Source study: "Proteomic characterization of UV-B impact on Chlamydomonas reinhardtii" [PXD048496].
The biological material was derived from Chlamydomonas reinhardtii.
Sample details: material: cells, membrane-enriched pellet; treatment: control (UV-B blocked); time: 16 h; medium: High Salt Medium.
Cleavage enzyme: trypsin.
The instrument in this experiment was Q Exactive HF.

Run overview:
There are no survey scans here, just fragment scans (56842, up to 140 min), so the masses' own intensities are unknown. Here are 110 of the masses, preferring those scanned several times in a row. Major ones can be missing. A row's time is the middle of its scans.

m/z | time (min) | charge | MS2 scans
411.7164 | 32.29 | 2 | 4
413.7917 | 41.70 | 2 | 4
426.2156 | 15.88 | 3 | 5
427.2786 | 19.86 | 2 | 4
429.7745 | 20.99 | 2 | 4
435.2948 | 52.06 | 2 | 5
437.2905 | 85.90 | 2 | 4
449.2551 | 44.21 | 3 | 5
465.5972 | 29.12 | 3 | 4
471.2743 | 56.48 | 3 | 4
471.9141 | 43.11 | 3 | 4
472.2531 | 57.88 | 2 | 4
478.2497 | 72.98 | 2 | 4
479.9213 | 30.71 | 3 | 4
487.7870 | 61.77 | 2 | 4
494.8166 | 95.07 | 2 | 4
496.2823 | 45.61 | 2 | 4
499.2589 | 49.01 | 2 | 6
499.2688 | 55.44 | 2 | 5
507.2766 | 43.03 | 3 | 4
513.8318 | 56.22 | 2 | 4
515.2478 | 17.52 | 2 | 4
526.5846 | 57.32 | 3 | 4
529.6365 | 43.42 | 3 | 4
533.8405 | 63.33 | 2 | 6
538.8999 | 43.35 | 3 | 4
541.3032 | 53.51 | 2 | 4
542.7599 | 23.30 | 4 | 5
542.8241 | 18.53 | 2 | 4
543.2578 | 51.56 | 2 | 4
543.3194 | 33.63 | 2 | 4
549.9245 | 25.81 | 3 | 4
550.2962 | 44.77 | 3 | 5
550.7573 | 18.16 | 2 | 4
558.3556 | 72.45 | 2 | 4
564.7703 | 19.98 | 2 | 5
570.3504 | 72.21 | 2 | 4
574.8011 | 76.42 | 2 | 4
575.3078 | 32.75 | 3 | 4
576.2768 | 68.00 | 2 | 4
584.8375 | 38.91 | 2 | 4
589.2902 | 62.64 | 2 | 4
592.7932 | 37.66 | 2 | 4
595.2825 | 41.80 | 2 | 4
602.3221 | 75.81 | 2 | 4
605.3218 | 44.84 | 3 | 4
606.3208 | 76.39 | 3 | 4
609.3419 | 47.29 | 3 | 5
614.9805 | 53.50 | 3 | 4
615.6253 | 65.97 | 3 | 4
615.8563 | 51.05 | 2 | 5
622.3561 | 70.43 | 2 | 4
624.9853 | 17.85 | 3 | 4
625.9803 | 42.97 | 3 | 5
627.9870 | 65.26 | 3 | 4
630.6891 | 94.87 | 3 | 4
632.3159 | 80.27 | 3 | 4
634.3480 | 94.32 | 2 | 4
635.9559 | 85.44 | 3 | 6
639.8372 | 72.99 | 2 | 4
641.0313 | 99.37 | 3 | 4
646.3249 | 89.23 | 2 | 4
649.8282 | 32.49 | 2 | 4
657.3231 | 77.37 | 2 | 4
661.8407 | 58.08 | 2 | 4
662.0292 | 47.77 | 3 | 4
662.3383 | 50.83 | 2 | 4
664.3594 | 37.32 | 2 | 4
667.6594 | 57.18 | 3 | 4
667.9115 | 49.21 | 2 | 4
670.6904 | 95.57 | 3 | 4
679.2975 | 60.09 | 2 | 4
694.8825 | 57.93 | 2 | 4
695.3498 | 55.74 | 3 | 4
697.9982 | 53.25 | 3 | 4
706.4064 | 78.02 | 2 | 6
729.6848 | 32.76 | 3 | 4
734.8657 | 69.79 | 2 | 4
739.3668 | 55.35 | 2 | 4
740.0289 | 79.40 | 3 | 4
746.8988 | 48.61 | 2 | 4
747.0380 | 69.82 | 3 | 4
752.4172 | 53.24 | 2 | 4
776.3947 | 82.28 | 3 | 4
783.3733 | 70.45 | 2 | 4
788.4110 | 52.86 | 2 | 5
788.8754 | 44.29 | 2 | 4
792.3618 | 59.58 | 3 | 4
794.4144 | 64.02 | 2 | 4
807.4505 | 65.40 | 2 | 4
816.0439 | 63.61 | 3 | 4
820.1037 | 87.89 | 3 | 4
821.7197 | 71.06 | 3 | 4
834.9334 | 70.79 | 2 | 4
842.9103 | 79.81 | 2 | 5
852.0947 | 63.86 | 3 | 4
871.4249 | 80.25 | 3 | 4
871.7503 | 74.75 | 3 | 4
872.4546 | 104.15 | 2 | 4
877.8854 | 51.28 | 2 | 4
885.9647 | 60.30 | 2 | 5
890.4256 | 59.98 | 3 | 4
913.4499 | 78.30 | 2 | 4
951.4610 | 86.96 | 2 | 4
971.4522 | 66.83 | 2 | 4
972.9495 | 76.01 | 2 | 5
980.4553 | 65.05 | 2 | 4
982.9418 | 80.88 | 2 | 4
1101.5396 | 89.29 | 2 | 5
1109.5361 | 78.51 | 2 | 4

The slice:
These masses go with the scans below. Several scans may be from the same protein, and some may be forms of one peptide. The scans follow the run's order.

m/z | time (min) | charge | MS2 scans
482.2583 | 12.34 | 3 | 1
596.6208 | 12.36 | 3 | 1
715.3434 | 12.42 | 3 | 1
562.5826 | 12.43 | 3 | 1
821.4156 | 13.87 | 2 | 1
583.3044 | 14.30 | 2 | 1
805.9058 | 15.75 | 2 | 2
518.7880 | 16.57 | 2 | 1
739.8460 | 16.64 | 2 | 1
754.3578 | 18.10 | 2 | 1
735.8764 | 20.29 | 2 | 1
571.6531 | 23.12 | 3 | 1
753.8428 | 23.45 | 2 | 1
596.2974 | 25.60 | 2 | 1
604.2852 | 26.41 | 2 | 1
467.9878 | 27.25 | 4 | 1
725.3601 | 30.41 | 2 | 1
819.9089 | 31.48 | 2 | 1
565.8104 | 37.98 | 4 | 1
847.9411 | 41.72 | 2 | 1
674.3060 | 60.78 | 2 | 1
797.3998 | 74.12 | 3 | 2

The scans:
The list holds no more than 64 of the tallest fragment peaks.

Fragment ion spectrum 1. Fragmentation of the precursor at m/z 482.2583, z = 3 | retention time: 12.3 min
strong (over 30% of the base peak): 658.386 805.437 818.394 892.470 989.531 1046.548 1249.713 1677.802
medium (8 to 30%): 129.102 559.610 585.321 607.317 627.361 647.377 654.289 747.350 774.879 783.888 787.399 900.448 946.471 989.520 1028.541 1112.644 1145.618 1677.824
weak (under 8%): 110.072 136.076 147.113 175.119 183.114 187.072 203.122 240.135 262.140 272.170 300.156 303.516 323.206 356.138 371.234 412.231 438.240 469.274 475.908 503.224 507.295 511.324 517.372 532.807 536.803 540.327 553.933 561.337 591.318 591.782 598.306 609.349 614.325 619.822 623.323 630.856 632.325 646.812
Candidates:
  LGEVGPSGTSGKLDK - 99%
Fragment assignments: y1 +K = 147.113, y2 +D = 262.140, y6 = 647.377, y8 +GT = 805.437, y9 +S = 892.470, y10 +P = 989.531, y11 +G = 1046.548, y12 +V = 1145.618, b3 +LGE = 300.156, y1-18 = 129.102, y11-18 = 1028.541, b5-18 = 438.240

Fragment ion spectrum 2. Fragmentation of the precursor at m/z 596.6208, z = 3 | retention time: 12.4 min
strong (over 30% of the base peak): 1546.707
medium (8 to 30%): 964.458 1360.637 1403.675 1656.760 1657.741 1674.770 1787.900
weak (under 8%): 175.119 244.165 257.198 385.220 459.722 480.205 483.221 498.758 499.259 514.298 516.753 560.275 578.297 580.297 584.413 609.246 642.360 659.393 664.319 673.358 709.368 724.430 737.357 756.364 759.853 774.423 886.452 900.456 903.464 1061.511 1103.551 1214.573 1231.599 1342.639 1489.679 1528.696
Candidates:
  LQGEEQAEEDRVASAR - 99%
Fragment assignments: y1 +R = 175.119, y6 = 659.393, y7 +D = 774.423, y8 +E = 903.464, y9^2+ +E = 516.753, y10 +A = 1103.551, y11 +Q = 1231.599, y12 +E = 1360.637, y13 +E = 1489.679, y14 +G = 1546.707, y15 +Q = 1674.770, b7 = 756.364, y6-17 = 642.360, y8-17 = 886.452, y11-17 = 1214.573, y12-18 = 1342.639, y14-18 = 1528.696, y15-18 = 1656.760, y15-17 = 1657.741

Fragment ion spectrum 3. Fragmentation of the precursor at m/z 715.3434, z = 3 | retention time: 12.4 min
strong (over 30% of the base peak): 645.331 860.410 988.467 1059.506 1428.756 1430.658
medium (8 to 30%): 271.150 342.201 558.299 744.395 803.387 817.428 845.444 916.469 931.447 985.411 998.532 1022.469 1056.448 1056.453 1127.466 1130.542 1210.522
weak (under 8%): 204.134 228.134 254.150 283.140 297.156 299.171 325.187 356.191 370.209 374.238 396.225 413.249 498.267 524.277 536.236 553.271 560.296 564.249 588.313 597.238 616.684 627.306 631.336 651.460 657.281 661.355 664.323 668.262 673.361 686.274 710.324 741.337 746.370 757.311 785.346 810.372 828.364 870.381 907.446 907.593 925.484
Candidates:
  [Gln->pyro-Glu]-QHLQHNEDAATATVSPSAQR - 99%
Fragment assignments: y5 = 558.299, y6 +S = 645.331, y7 +V = 744.395, y8 +T = 845.444, y9 +A = 916.469, b5 = 627.306, b6 +N = 741.337, b7 +E = 870.381, b8 +D = 985.411, b9 +A = 1056.448, b10 +A = 1127.466, b10^2+ = 564.249, b11-18 = 1210.522, b15-17^2+ = 785.346
Probably mixed in: GVAAAAGAGGDAGEAVGK (2+), giving y2 = 204.134, b3 = 228.134, b4 = 299.171, b5 = 370.209, y4 = 374.238, b7 = 498.267, y7 = 631.336, y8 = 746.370, y9 = 803.387, y10 = 860.410, y11 = 931.447, y12 = 988.467, y13 = 1059.506, y14 = 1130.542

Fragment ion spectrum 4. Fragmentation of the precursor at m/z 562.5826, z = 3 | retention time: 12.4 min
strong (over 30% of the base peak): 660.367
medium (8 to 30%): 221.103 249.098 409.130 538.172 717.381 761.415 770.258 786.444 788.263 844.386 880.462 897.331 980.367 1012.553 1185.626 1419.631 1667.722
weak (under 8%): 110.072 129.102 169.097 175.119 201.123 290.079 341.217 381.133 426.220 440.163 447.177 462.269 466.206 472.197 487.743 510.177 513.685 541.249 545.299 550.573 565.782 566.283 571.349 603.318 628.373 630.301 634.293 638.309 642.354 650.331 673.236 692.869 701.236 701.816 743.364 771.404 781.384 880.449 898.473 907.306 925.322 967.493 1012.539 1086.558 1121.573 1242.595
Candidates:
  [Gln->pyro-Glu]-QHC[Carbamidomethyl]EYSHTPTSLSR - 99%
Fragment assignments: y1 +R = 175.119, y4 +SLS = 462.269, y6 +PT = 660.367, y7 +T = 761.415, y8 +H = 898.473, b2 +[Gln->pyro-Glu]-QH = 249.098, b3 +C[Carbamidomethyl] = 409.130, b4 +E = 538.172, b5 +Y = 701.236, b6 +S = 788.263, b7 +H = 925.322, b8^2+ +T = 513.685, y5-18 = 545.299, y6-18 = 642.354, y8-18 = 880.462, y9-18 = 967.493, y10-18^2+ = 565.782, y10-17^2+ = 566.283, y11-18^2+ = 630.301, y12-18 = 1419.631, b6-18 = 770.258, b7-18 = 907.306, a2 = 221.103, a3 = 381.133, a4 = 510.177, a5 = 673.236, a7 = 897.331, SL internal = 201.123, C[Carbamidomethyl]E internal = 290.079, imm. H = 110.072

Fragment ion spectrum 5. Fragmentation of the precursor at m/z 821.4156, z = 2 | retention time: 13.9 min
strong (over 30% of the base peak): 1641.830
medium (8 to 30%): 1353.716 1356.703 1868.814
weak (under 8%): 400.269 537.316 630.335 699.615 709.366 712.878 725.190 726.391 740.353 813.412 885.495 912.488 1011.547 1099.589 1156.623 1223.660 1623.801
Candidates:
  VADAERDAALGNGGLGR - 90%
Fragment assignments: y7 = 630.335, y10 +AAL = 885.495, y12 +RD = 1156.623, y14 +AE = 1356.703, y8-17 = 726.391, prec = 1641.830

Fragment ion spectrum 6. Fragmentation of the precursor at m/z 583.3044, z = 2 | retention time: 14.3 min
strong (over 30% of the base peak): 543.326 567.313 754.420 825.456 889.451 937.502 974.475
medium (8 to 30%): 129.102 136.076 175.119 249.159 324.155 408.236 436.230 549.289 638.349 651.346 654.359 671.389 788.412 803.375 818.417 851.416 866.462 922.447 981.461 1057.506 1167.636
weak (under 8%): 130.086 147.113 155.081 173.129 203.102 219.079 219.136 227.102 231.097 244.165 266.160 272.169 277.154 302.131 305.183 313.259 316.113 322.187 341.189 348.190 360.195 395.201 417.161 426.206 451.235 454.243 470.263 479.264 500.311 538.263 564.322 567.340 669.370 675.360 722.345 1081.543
Candidates:
  YLAM[Oxidation]QPGITR - 99%
Fragment assignments: y1 +R = 175.119, y5 = 543.326, y5^2+ = 272.169, y6 +Q = 671.389, y7 +M[Oxidation] = 818.417, y8 +A = 889.451, b2 +YL = 277.154, b3 +A = 348.190, y6-17 = 654.359, y7-64 = 754.420, y8-64 = 825.456, y8-18^2+ = 436.230, b9-17 = 974.475, a2 = 249.159, imm. Y = 136.076

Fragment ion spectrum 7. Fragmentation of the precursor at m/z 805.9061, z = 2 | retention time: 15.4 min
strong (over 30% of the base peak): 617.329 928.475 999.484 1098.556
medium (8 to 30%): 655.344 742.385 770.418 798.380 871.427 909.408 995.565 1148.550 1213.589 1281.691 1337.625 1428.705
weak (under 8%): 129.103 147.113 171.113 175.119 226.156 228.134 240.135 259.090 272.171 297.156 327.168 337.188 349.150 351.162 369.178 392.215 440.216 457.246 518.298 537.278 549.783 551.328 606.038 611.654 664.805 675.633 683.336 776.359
Candidates:
  VALNDVQESHLETR - 90%
Fragment assignments: y1 +R = 175.119, y4 +LET = 518.298, y6 +SH = 742.385, y7 +E = 871.427, y8 +Q = 999.484, y9 +V = 1098.556, y9^2+ = 549.783, y10 +D = 1213.589, b2 +VA = 171.113

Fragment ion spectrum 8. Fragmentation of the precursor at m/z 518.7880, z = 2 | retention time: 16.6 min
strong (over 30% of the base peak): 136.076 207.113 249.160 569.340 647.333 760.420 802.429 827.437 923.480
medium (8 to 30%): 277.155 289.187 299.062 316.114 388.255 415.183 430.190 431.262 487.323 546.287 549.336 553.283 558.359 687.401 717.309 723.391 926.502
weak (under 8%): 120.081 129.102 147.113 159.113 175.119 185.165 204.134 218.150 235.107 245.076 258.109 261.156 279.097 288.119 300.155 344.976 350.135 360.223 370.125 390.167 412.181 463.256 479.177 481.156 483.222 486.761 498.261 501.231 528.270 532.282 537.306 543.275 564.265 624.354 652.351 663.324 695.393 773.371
Candidates:
  IYITDAAAAK - 99%
Fragment assignments: y1 +K = 147.113, y2 +A = 218.150, y3 +A = 289.187, y4 +A = 360.223, y5 +A = 431.262, y6 +D = 546.287, y7 +T = 647.333, y8 +I = 760.420, y9 +Y = 923.480, b2 +IY = 277.155, y1-18 = 129.102, a2 = 249.160, DAA internal = 258.109, TDA internal = 288.119, imm. Y = 136.076

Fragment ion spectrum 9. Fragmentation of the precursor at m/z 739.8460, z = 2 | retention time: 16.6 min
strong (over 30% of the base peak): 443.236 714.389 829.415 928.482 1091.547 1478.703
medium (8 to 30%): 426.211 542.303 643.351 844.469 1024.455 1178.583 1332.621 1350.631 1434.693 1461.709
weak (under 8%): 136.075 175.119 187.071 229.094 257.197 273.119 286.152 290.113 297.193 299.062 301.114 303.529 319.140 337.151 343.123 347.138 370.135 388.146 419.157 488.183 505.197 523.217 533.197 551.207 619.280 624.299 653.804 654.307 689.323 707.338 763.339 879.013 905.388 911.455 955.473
Candidates:
  DAGGSYVDATVPGNR - 99%
Fragment assignments: y1 +R = 175.119, y4 +PGN = 443.236, y5 +V = 542.303, y6 +T = 643.351, y7 +A = 714.389, y8 +D = 829.415, y9 +V = 928.482, y10 +Y = 1091.547, y11 +S = 1178.583, b2 +DA = 187.071, b4 +GG = 301.114, b5 +S = 388.146, b6 +Y = 551.207, y4-17 = 426.211, y9-17 = 911.455, b5-18 = 370.135, b6-18 = 533.197, a4 = 273.119, a6 = 523.217, imm. Y = 136.075

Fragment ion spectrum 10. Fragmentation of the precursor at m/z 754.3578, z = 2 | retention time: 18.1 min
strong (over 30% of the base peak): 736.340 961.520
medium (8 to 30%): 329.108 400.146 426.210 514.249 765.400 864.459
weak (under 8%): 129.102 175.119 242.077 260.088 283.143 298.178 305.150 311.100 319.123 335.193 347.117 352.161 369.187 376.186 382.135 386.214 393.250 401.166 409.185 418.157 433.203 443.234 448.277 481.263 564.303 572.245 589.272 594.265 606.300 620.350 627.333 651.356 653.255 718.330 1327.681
Candidates:
  [Formyl]-SSGSAEPVTTDITSK - 90%
Fragment assignments: y3 +TSK = 335.193, y4 +I = 448.277, y7 +TTD = 765.400, y9 +PV = 961.520, y9^2+ = 481.263, b3 +[Formyl]-SSG = 260.088, b4 +S = 347.117, b5 +A = 418.157, y1-18 = 129.102, b3-18 = 242.077, b4-18 = 329.108, b5-18 = 400.146, a4 = 319.123, PVT internal = 298.178, PVTTD internal = 514.249, PVTTDI internal = 627.333

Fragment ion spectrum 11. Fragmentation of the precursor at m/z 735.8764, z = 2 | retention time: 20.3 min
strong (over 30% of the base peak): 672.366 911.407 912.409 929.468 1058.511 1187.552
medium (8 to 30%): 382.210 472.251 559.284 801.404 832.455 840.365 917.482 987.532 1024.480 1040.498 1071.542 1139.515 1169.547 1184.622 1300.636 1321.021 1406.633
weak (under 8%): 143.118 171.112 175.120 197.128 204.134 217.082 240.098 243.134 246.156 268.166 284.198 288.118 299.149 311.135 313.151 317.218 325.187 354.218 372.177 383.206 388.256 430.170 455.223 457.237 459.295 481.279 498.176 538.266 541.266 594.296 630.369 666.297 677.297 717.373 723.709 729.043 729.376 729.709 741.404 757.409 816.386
Candidates:
  AVIEEQELSPEAR - 99%
Fragment assignments: y1 +R = 175.120, y2 +A = 246.156, y4 +PE = 472.251, y5 +S = 559.284, y6 +L = 672.366, y7 +E = 801.404, y8 +Q = 929.468, y9 +E = 1058.511, y10 +E = 1187.552, y11 +I = 1300.636, b2 +AV = 171.112, b3 +I = 284.198, y4-17 = 455.223, y9-18 = 1040.498, y10-18 = 1169.547, a2 = 143.118, IE internal = 243.134, IEE internal = 372.177

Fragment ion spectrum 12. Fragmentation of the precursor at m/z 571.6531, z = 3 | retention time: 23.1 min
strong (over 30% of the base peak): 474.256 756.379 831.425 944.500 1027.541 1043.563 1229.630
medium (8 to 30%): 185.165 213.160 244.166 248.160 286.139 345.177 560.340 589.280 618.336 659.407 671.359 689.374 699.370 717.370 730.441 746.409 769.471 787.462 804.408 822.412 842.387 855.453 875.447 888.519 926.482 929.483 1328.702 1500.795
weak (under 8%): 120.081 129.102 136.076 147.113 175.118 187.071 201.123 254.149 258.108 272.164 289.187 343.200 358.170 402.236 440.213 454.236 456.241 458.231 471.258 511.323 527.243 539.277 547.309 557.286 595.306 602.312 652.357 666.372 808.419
Candidates:
  LVTAVGEVINKDPETK - 99%
Fragment assignments: y1 +K = 147.113, y2 +T = 248.160, y4 +PE = 474.256, y5 +D = 589.280, y6 +K = 717.370, y7 +N = 831.425, y8 +I = 944.500, y9 +V = 1043.563, y11 +GE = 1229.630, y12 +V = 1328.702, y14 +TA = 1500.795, b2 +LV = 213.160, y1-18 = 129.102, y4-18 = 456.241, y5-18^2+ = 286.139, y6-18 = 699.370, y8-18 = 926.482, b7-18 = 652.357, a2 = 185.165, GE internal = 187.071, VT internal = 201.123, NKD internal = 358.170, INKD internal = 471.258

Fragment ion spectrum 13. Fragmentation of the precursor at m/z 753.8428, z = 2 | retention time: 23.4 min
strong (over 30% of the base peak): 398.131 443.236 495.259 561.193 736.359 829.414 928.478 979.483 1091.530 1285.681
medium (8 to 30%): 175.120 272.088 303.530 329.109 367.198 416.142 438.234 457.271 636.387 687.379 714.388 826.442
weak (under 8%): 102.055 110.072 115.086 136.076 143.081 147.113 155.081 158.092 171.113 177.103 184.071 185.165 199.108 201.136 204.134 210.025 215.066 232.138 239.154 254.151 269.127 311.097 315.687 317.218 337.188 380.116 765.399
Against scan 9, the neutral mass is about 27.99 Da heavier. The peaks in common include that scan's y1, y4, y7, y8 and y9. Shifted by that mass: scan 9's b2 to 215.066, b4 to 329.109, b5 to 416.142.
Candidates:
  [Formyl]-DAGGSYVDATVPGNR - 80%
Fragment assignments: y1 +R = 175.120, y4 +PGN = 443.236, y7 +ATV = 714.388, y8 +D = 829.414, y9 +V = 928.478, b2 +[Formyl]-DA = 215.066, b3 +G = 272.088, b4 +G = 329.109, b5 +S = 416.142, y1-17 = 158.092, b4-18 = 311.097, b5-18 = 398.131, b6-18 = 561.193, PG internal = 155.081, VPG internal = 254.151, PGN internal = 269.127, imm. Y = 136.076

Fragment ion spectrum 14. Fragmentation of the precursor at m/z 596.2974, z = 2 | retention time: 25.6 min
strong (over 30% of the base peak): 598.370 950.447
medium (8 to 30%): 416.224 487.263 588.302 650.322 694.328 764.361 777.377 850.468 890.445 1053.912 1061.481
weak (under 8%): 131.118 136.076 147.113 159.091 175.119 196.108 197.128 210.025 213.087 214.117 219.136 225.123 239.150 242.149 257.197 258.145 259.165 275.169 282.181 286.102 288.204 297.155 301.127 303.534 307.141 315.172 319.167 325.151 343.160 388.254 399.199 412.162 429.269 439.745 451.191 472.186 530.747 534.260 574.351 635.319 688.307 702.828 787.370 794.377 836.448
Candidates:
  IQWNYAPSGR - 99%
Fragment assignments: y1 +R = 175.119, y3 +SG = 319.167, y4 +P = 416.224, y5 +A = 487.263, y6 +Y = 650.322, y7 +N = 764.361, y8 +W = 950.447, b2 +IQ = 242.149, y4-17 = 399.199, y9-17 = 1061.481, y9-18^2+ = 530.747, b2-17 = 225.123, b5-17 = 688.307, WN internal = 301.127, imm. Y = 136.076, imm. W = 159.091

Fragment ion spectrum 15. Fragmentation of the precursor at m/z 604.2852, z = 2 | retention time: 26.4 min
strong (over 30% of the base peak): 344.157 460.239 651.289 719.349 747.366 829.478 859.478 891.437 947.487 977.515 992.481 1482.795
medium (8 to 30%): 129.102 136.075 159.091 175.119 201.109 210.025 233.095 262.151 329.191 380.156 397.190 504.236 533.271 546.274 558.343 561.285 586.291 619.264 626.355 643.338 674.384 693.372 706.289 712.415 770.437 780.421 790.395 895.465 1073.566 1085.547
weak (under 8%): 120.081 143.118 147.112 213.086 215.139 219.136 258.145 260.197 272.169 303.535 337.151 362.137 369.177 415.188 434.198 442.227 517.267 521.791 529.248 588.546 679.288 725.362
Candidates:
  EMTVWTPSEK - 99%
Fragment assignments: y1 +K = 147.112, y4 +PSE = 460.239, y5 +T = 561.285, y6 +W = 747.366, y8 +TV = 947.487, b3 +EMT = 362.137, y1-18 = 129.102, y2-18 = 258.145, y4-18 = 442.227, a2 = 233.095, imm. W = 159.091

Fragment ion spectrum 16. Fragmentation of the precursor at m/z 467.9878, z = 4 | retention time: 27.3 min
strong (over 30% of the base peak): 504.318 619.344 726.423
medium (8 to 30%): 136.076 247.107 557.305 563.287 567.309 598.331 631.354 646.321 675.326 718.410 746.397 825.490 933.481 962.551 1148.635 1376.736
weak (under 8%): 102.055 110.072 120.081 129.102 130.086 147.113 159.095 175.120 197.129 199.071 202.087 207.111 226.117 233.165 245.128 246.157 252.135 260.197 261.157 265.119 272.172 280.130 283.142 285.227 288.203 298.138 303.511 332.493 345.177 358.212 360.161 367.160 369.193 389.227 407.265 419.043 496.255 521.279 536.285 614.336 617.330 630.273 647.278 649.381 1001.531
Candidates:
  EYAEDIWHVKPARPSA - 90%
Fragment assignments: y6 = 598.331, y7 +K = 726.423, y8 +V = 825.490, y9 +H = 962.551, y10 +W = 1148.635, y11^2+ +I = 631.354, y12 +D = 1376.736, y4-17^2+ = 207.111, a1 = 102.055, a2 = 265.119, imm. H = 110.072, imm. Y = 136.076

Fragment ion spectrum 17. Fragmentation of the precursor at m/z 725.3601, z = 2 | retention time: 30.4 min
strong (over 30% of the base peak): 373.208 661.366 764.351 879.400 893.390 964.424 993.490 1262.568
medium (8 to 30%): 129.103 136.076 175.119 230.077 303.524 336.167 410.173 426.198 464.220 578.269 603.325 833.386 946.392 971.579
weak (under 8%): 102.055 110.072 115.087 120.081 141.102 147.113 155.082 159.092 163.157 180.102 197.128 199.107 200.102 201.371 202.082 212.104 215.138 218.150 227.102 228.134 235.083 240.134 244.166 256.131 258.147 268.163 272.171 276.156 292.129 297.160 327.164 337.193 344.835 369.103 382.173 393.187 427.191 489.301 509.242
Candidates:
  [Formyl]-AVHGANWEALPEK - 80%
Fragment assignments: y1 +K = 147.113, y2 +E = 276.156, y3 +P = 373.208, b2 +[Formyl]-AV = 199.107, b3 +H = 336.167, b4 +G = 393.187, b6 +AN = 578.269, b7 +W = 764.351, b8 +E = 893.390, b9 +A = 964.424, y1-18 = 129.103, y2-18 = 258.147, imm. E = 102.055, imm. H = 110.072, imm. W = 159.092

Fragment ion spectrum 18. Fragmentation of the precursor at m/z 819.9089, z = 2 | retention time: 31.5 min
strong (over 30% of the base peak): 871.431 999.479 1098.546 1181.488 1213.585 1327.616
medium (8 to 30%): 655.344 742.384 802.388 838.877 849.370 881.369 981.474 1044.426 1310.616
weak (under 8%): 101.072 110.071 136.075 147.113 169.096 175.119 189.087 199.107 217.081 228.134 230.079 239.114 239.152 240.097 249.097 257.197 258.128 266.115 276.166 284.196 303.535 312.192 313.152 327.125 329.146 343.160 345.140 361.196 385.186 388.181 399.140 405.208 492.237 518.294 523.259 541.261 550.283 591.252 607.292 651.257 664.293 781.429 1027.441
Relative to scan 7, the neutral mass is about 28.01 Da heavier. Recurring here: scan 7's y1, y4, y6, y7, y8, y9 and y10.
Candidates:
  [Formyl]-VALNDVQESHLETR - 85%
Fragment assignments: y1 +R = 175.119, y2 +T = 276.166, y3 +E = 405.208, y4 +L = 518.294, y5 +H = 655.344, y6 +S = 742.384, y7 +E = 871.431, y8 +Q = 999.479, y9 +V = 1098.546, y10 +D = 1213.585, y10^2+ = 607.292, y11 +N = 1327.616, b2 +[Formyl]-VA = 199.107, b3 +L = 312.192, b5 +ND = 541.261, y3-17 = 388.181, y8-18 = 981.474, a3 = 284.196, ES-28 internal = 189.087, ES internal = 217.081, LN internal = 228.134, ND internal = 230.079, NDV internal = 329.146, LND internal = 343.160, QES internal = 345.140, imm. Q = 101.072, imm. H = 110.071

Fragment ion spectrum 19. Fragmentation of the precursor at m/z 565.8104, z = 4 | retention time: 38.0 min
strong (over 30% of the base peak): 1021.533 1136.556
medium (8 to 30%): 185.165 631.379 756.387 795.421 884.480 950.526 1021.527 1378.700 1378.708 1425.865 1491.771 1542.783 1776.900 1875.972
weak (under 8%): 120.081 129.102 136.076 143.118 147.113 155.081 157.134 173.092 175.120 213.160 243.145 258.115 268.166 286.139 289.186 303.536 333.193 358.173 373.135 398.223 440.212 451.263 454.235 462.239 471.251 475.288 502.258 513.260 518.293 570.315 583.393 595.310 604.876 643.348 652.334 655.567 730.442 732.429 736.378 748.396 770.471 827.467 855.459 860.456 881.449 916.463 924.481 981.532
Compared with scan 12, the neutral mass is about 547.28 Da heavier. Recurring here: that scan's b2. Shifted by that mass: that scan's y2 to 795.421 (y6 here), y4 to 1021.533 (y8 here), y5 to 1136.556 (y9 here), y7 to 1378.700 (y11 here), y8 to 1491.771 (y12 here).
Candidates:
  LVTAVGEVINKDPETKDYLR - 99%
Fragment assignments: y1 +R = 175.120, y3 +YL = 451.263, y6 +TKD = 795.421, y6^2+ = 398.223, y7 +E = 924.481, y8 +P = 1021.533, y9 +D = 1136.556, y11 +NK = 1378.700, y12 +I = 1491.771, y14^2+ +EV = 860.456, y15 +G = 1776.900, y16 +V = 1875.972, b2 +LV = 213.160, y7-17^2+ = 454.235, y8-18^2+ = 502.258, a2 = 185.165, TA-18 internal = 155.081, TA internal = 173.092, NK internal = 243.145, VGE internal = 286.139, NKD internal = 358.173, imm. Y = 136.076

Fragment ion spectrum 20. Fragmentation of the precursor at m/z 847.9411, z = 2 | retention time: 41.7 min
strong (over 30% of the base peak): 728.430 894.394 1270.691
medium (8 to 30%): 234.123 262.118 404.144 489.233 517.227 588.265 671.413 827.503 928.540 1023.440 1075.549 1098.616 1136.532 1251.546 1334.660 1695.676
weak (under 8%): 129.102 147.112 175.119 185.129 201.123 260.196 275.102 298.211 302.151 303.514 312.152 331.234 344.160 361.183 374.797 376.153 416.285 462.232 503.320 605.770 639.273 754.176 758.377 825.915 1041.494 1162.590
Candidates:
  NFVTASM[Oxidation]TVGPASGVLK - 99%
Fragment assignments: y1 +K = 147.112, y2 +L = 260.196, y4 +GV = 416.285, y5 +S = 503.320, y7 +PA = 671.413, y8 +G = 728.430, y9 +V = 827.503, y10 +T = 928.540, b2 +NF = 262.118, b3 +V = 361.183, b4 +T = 462.232, y1-18 = 129.102, y12-64 = 1098.616, y14-64 = 1270.691, b3-17 = 344.160, a2 = 234.123

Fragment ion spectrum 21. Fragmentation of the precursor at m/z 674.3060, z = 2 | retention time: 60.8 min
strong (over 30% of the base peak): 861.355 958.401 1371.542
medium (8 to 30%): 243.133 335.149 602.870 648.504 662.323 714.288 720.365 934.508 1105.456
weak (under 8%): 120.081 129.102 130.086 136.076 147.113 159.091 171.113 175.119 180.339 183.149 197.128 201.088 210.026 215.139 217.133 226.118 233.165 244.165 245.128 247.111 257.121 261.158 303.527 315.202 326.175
Candidates:
  IEFPFTYDC[Carbamidomethyl]R - 99%
Fragment assignments: y1 +R = 175.119, y2 +C[Carbamidomethyl] = 335.149, y5 +TYD = 714.288, y6 +F = 861.355, y7 +P = 958.401, b2 +IE = 243.133, a2 = 215.139, FP-28 internal = 217.133, FP internal = 245.128, imm. F = 120.081, imm. Y = 136.076

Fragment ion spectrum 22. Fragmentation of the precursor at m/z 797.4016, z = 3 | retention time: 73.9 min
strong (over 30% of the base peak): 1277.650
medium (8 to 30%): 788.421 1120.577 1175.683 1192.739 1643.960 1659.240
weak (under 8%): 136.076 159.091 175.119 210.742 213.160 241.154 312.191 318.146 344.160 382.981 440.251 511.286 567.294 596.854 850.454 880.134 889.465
Candidates:
  [Formyl]-VIAQAYDNPIPGYATPTTSNLR - 40%
Fragment assignments: y1 +R = 175.119, y7 = 788.421, y8 +T = 889.465, y12 = 1277.650, b2 +[Formyl]-VI = 241.154, b3 +A = 312.191, b4 +Q = 440.251, b5 +A = 511.286, a2 = 213.160, PGY internal = 318.146, imm. Y = 136.076

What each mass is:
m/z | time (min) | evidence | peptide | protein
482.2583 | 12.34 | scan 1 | LGEVGPSGTSGKLDK | Pherophorin domain-containing protein (A0A2K3D849)
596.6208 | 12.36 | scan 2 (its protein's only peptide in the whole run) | LQGEEQAEEDRVASAR | PROP1-like PPR domain-containing protein (A8HN88) (rests on one peptide)
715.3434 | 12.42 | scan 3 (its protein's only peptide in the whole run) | [Gln->pyro-Glu]-QHLQHNEDAATATVSPSAQR | Insulin-degrading enzyme (A0A2K3DCD4) (rests on one peptide)
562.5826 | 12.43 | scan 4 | [Gln->pyro-Glu]-QHC[Carbamidomethyl]EYSHTPTSLSR | CHLREDRAFT_190403
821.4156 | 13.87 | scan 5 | VADAERDAALGNGGLGR | PHOA
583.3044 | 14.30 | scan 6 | YLAM[Oxidation]QPGITR | FOX1
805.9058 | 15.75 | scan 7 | VALNDVQESHLETR | PsbP C-terminal domain-containing protein (A8IHH9)
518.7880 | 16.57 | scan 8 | IYITDAAAAK | Pherophorin domain-containing protein (A0A2K3D849)
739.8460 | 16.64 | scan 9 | DAGGSYVDATVPGNR | Pherophorin domain-containing protein (A0A2K3D849)
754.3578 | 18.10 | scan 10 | [Formyl]-SSGSAEPVTTDITSK | PHOA
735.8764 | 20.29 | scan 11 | AVIEEQELSPEAR | MPN domain-containing protein (A0A2K3E5K0)
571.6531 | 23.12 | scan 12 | LVTAVGEVINKDPETK | PHOA
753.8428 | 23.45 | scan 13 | [Formyl]-DAGGSYVDATVPGNR (uncertain) | Pherophorin domain-containing protein (A0A2K3D849), if the peptide is right
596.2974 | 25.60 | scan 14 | IQWNYAPSGR | FOX1
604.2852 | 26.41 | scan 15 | EMTVWTPSEK | PHOA
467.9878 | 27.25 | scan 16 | EYAEDIWHVKPARPSA | PHOA
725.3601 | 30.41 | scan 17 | [Formyl]-AVHGANWEALPEK (uncertain) | PHOA, if the peptide is right
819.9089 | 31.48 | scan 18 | [Formyl]-VALNDVQESHLETR | PsbP C-terminal domain-containing protein (A8IHH9)
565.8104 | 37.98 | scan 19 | LVTAVGEVINKDPETKDYLR | PHOA
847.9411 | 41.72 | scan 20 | NFVTASM[Oxidation]TVGPASGVLK | PsbP C-terminal domain-containing protein (A8IHH9)
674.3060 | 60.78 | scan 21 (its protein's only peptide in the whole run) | IEFPFTYDC[Carbamidomethyl]R | Pherophorin domain-containing protein (A0A2K3E1Q2) (rests on one peptide)
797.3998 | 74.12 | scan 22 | [Formyl]-VIAQAYDNPIPGYATPTTSNLR (only a guess) | PHOA, if the peptide is right

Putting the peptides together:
- Scans 1, 8 and 9: 3 peptides of Pherophorin domain-containing protein (CHLRE_11g468359v5, A0A2K3D849). These scans cover residues 64-78, 603-612 and 630-644 of its 704 residues. Scan 13 may belong here too.
- Scans 5, 10, 12, 15, 16 and 19: 6 peptides of Alpha-1,4 glucan phosphorylase (PHOA, Q2VA40). These scans cover residues 50-64, 151-167, 244-253, 662-681 and 857-872 of its 872 residues. Scans 17 and 22 may belong here too.
- Scans 6 and 14: 2 peptides of Ferroxidase-like protein (FOX1, Q8LL91). These scans cover residues 102-111 and 123-132 of its 1142 residues.
- Scans 7, 18 and 20: 2 peptides of PsbP C-terminal domain-containing protein (CHLRE_07g328200v5, A8IHH9). These scans cover residues 153-169 and 200-213 of its 304 residues.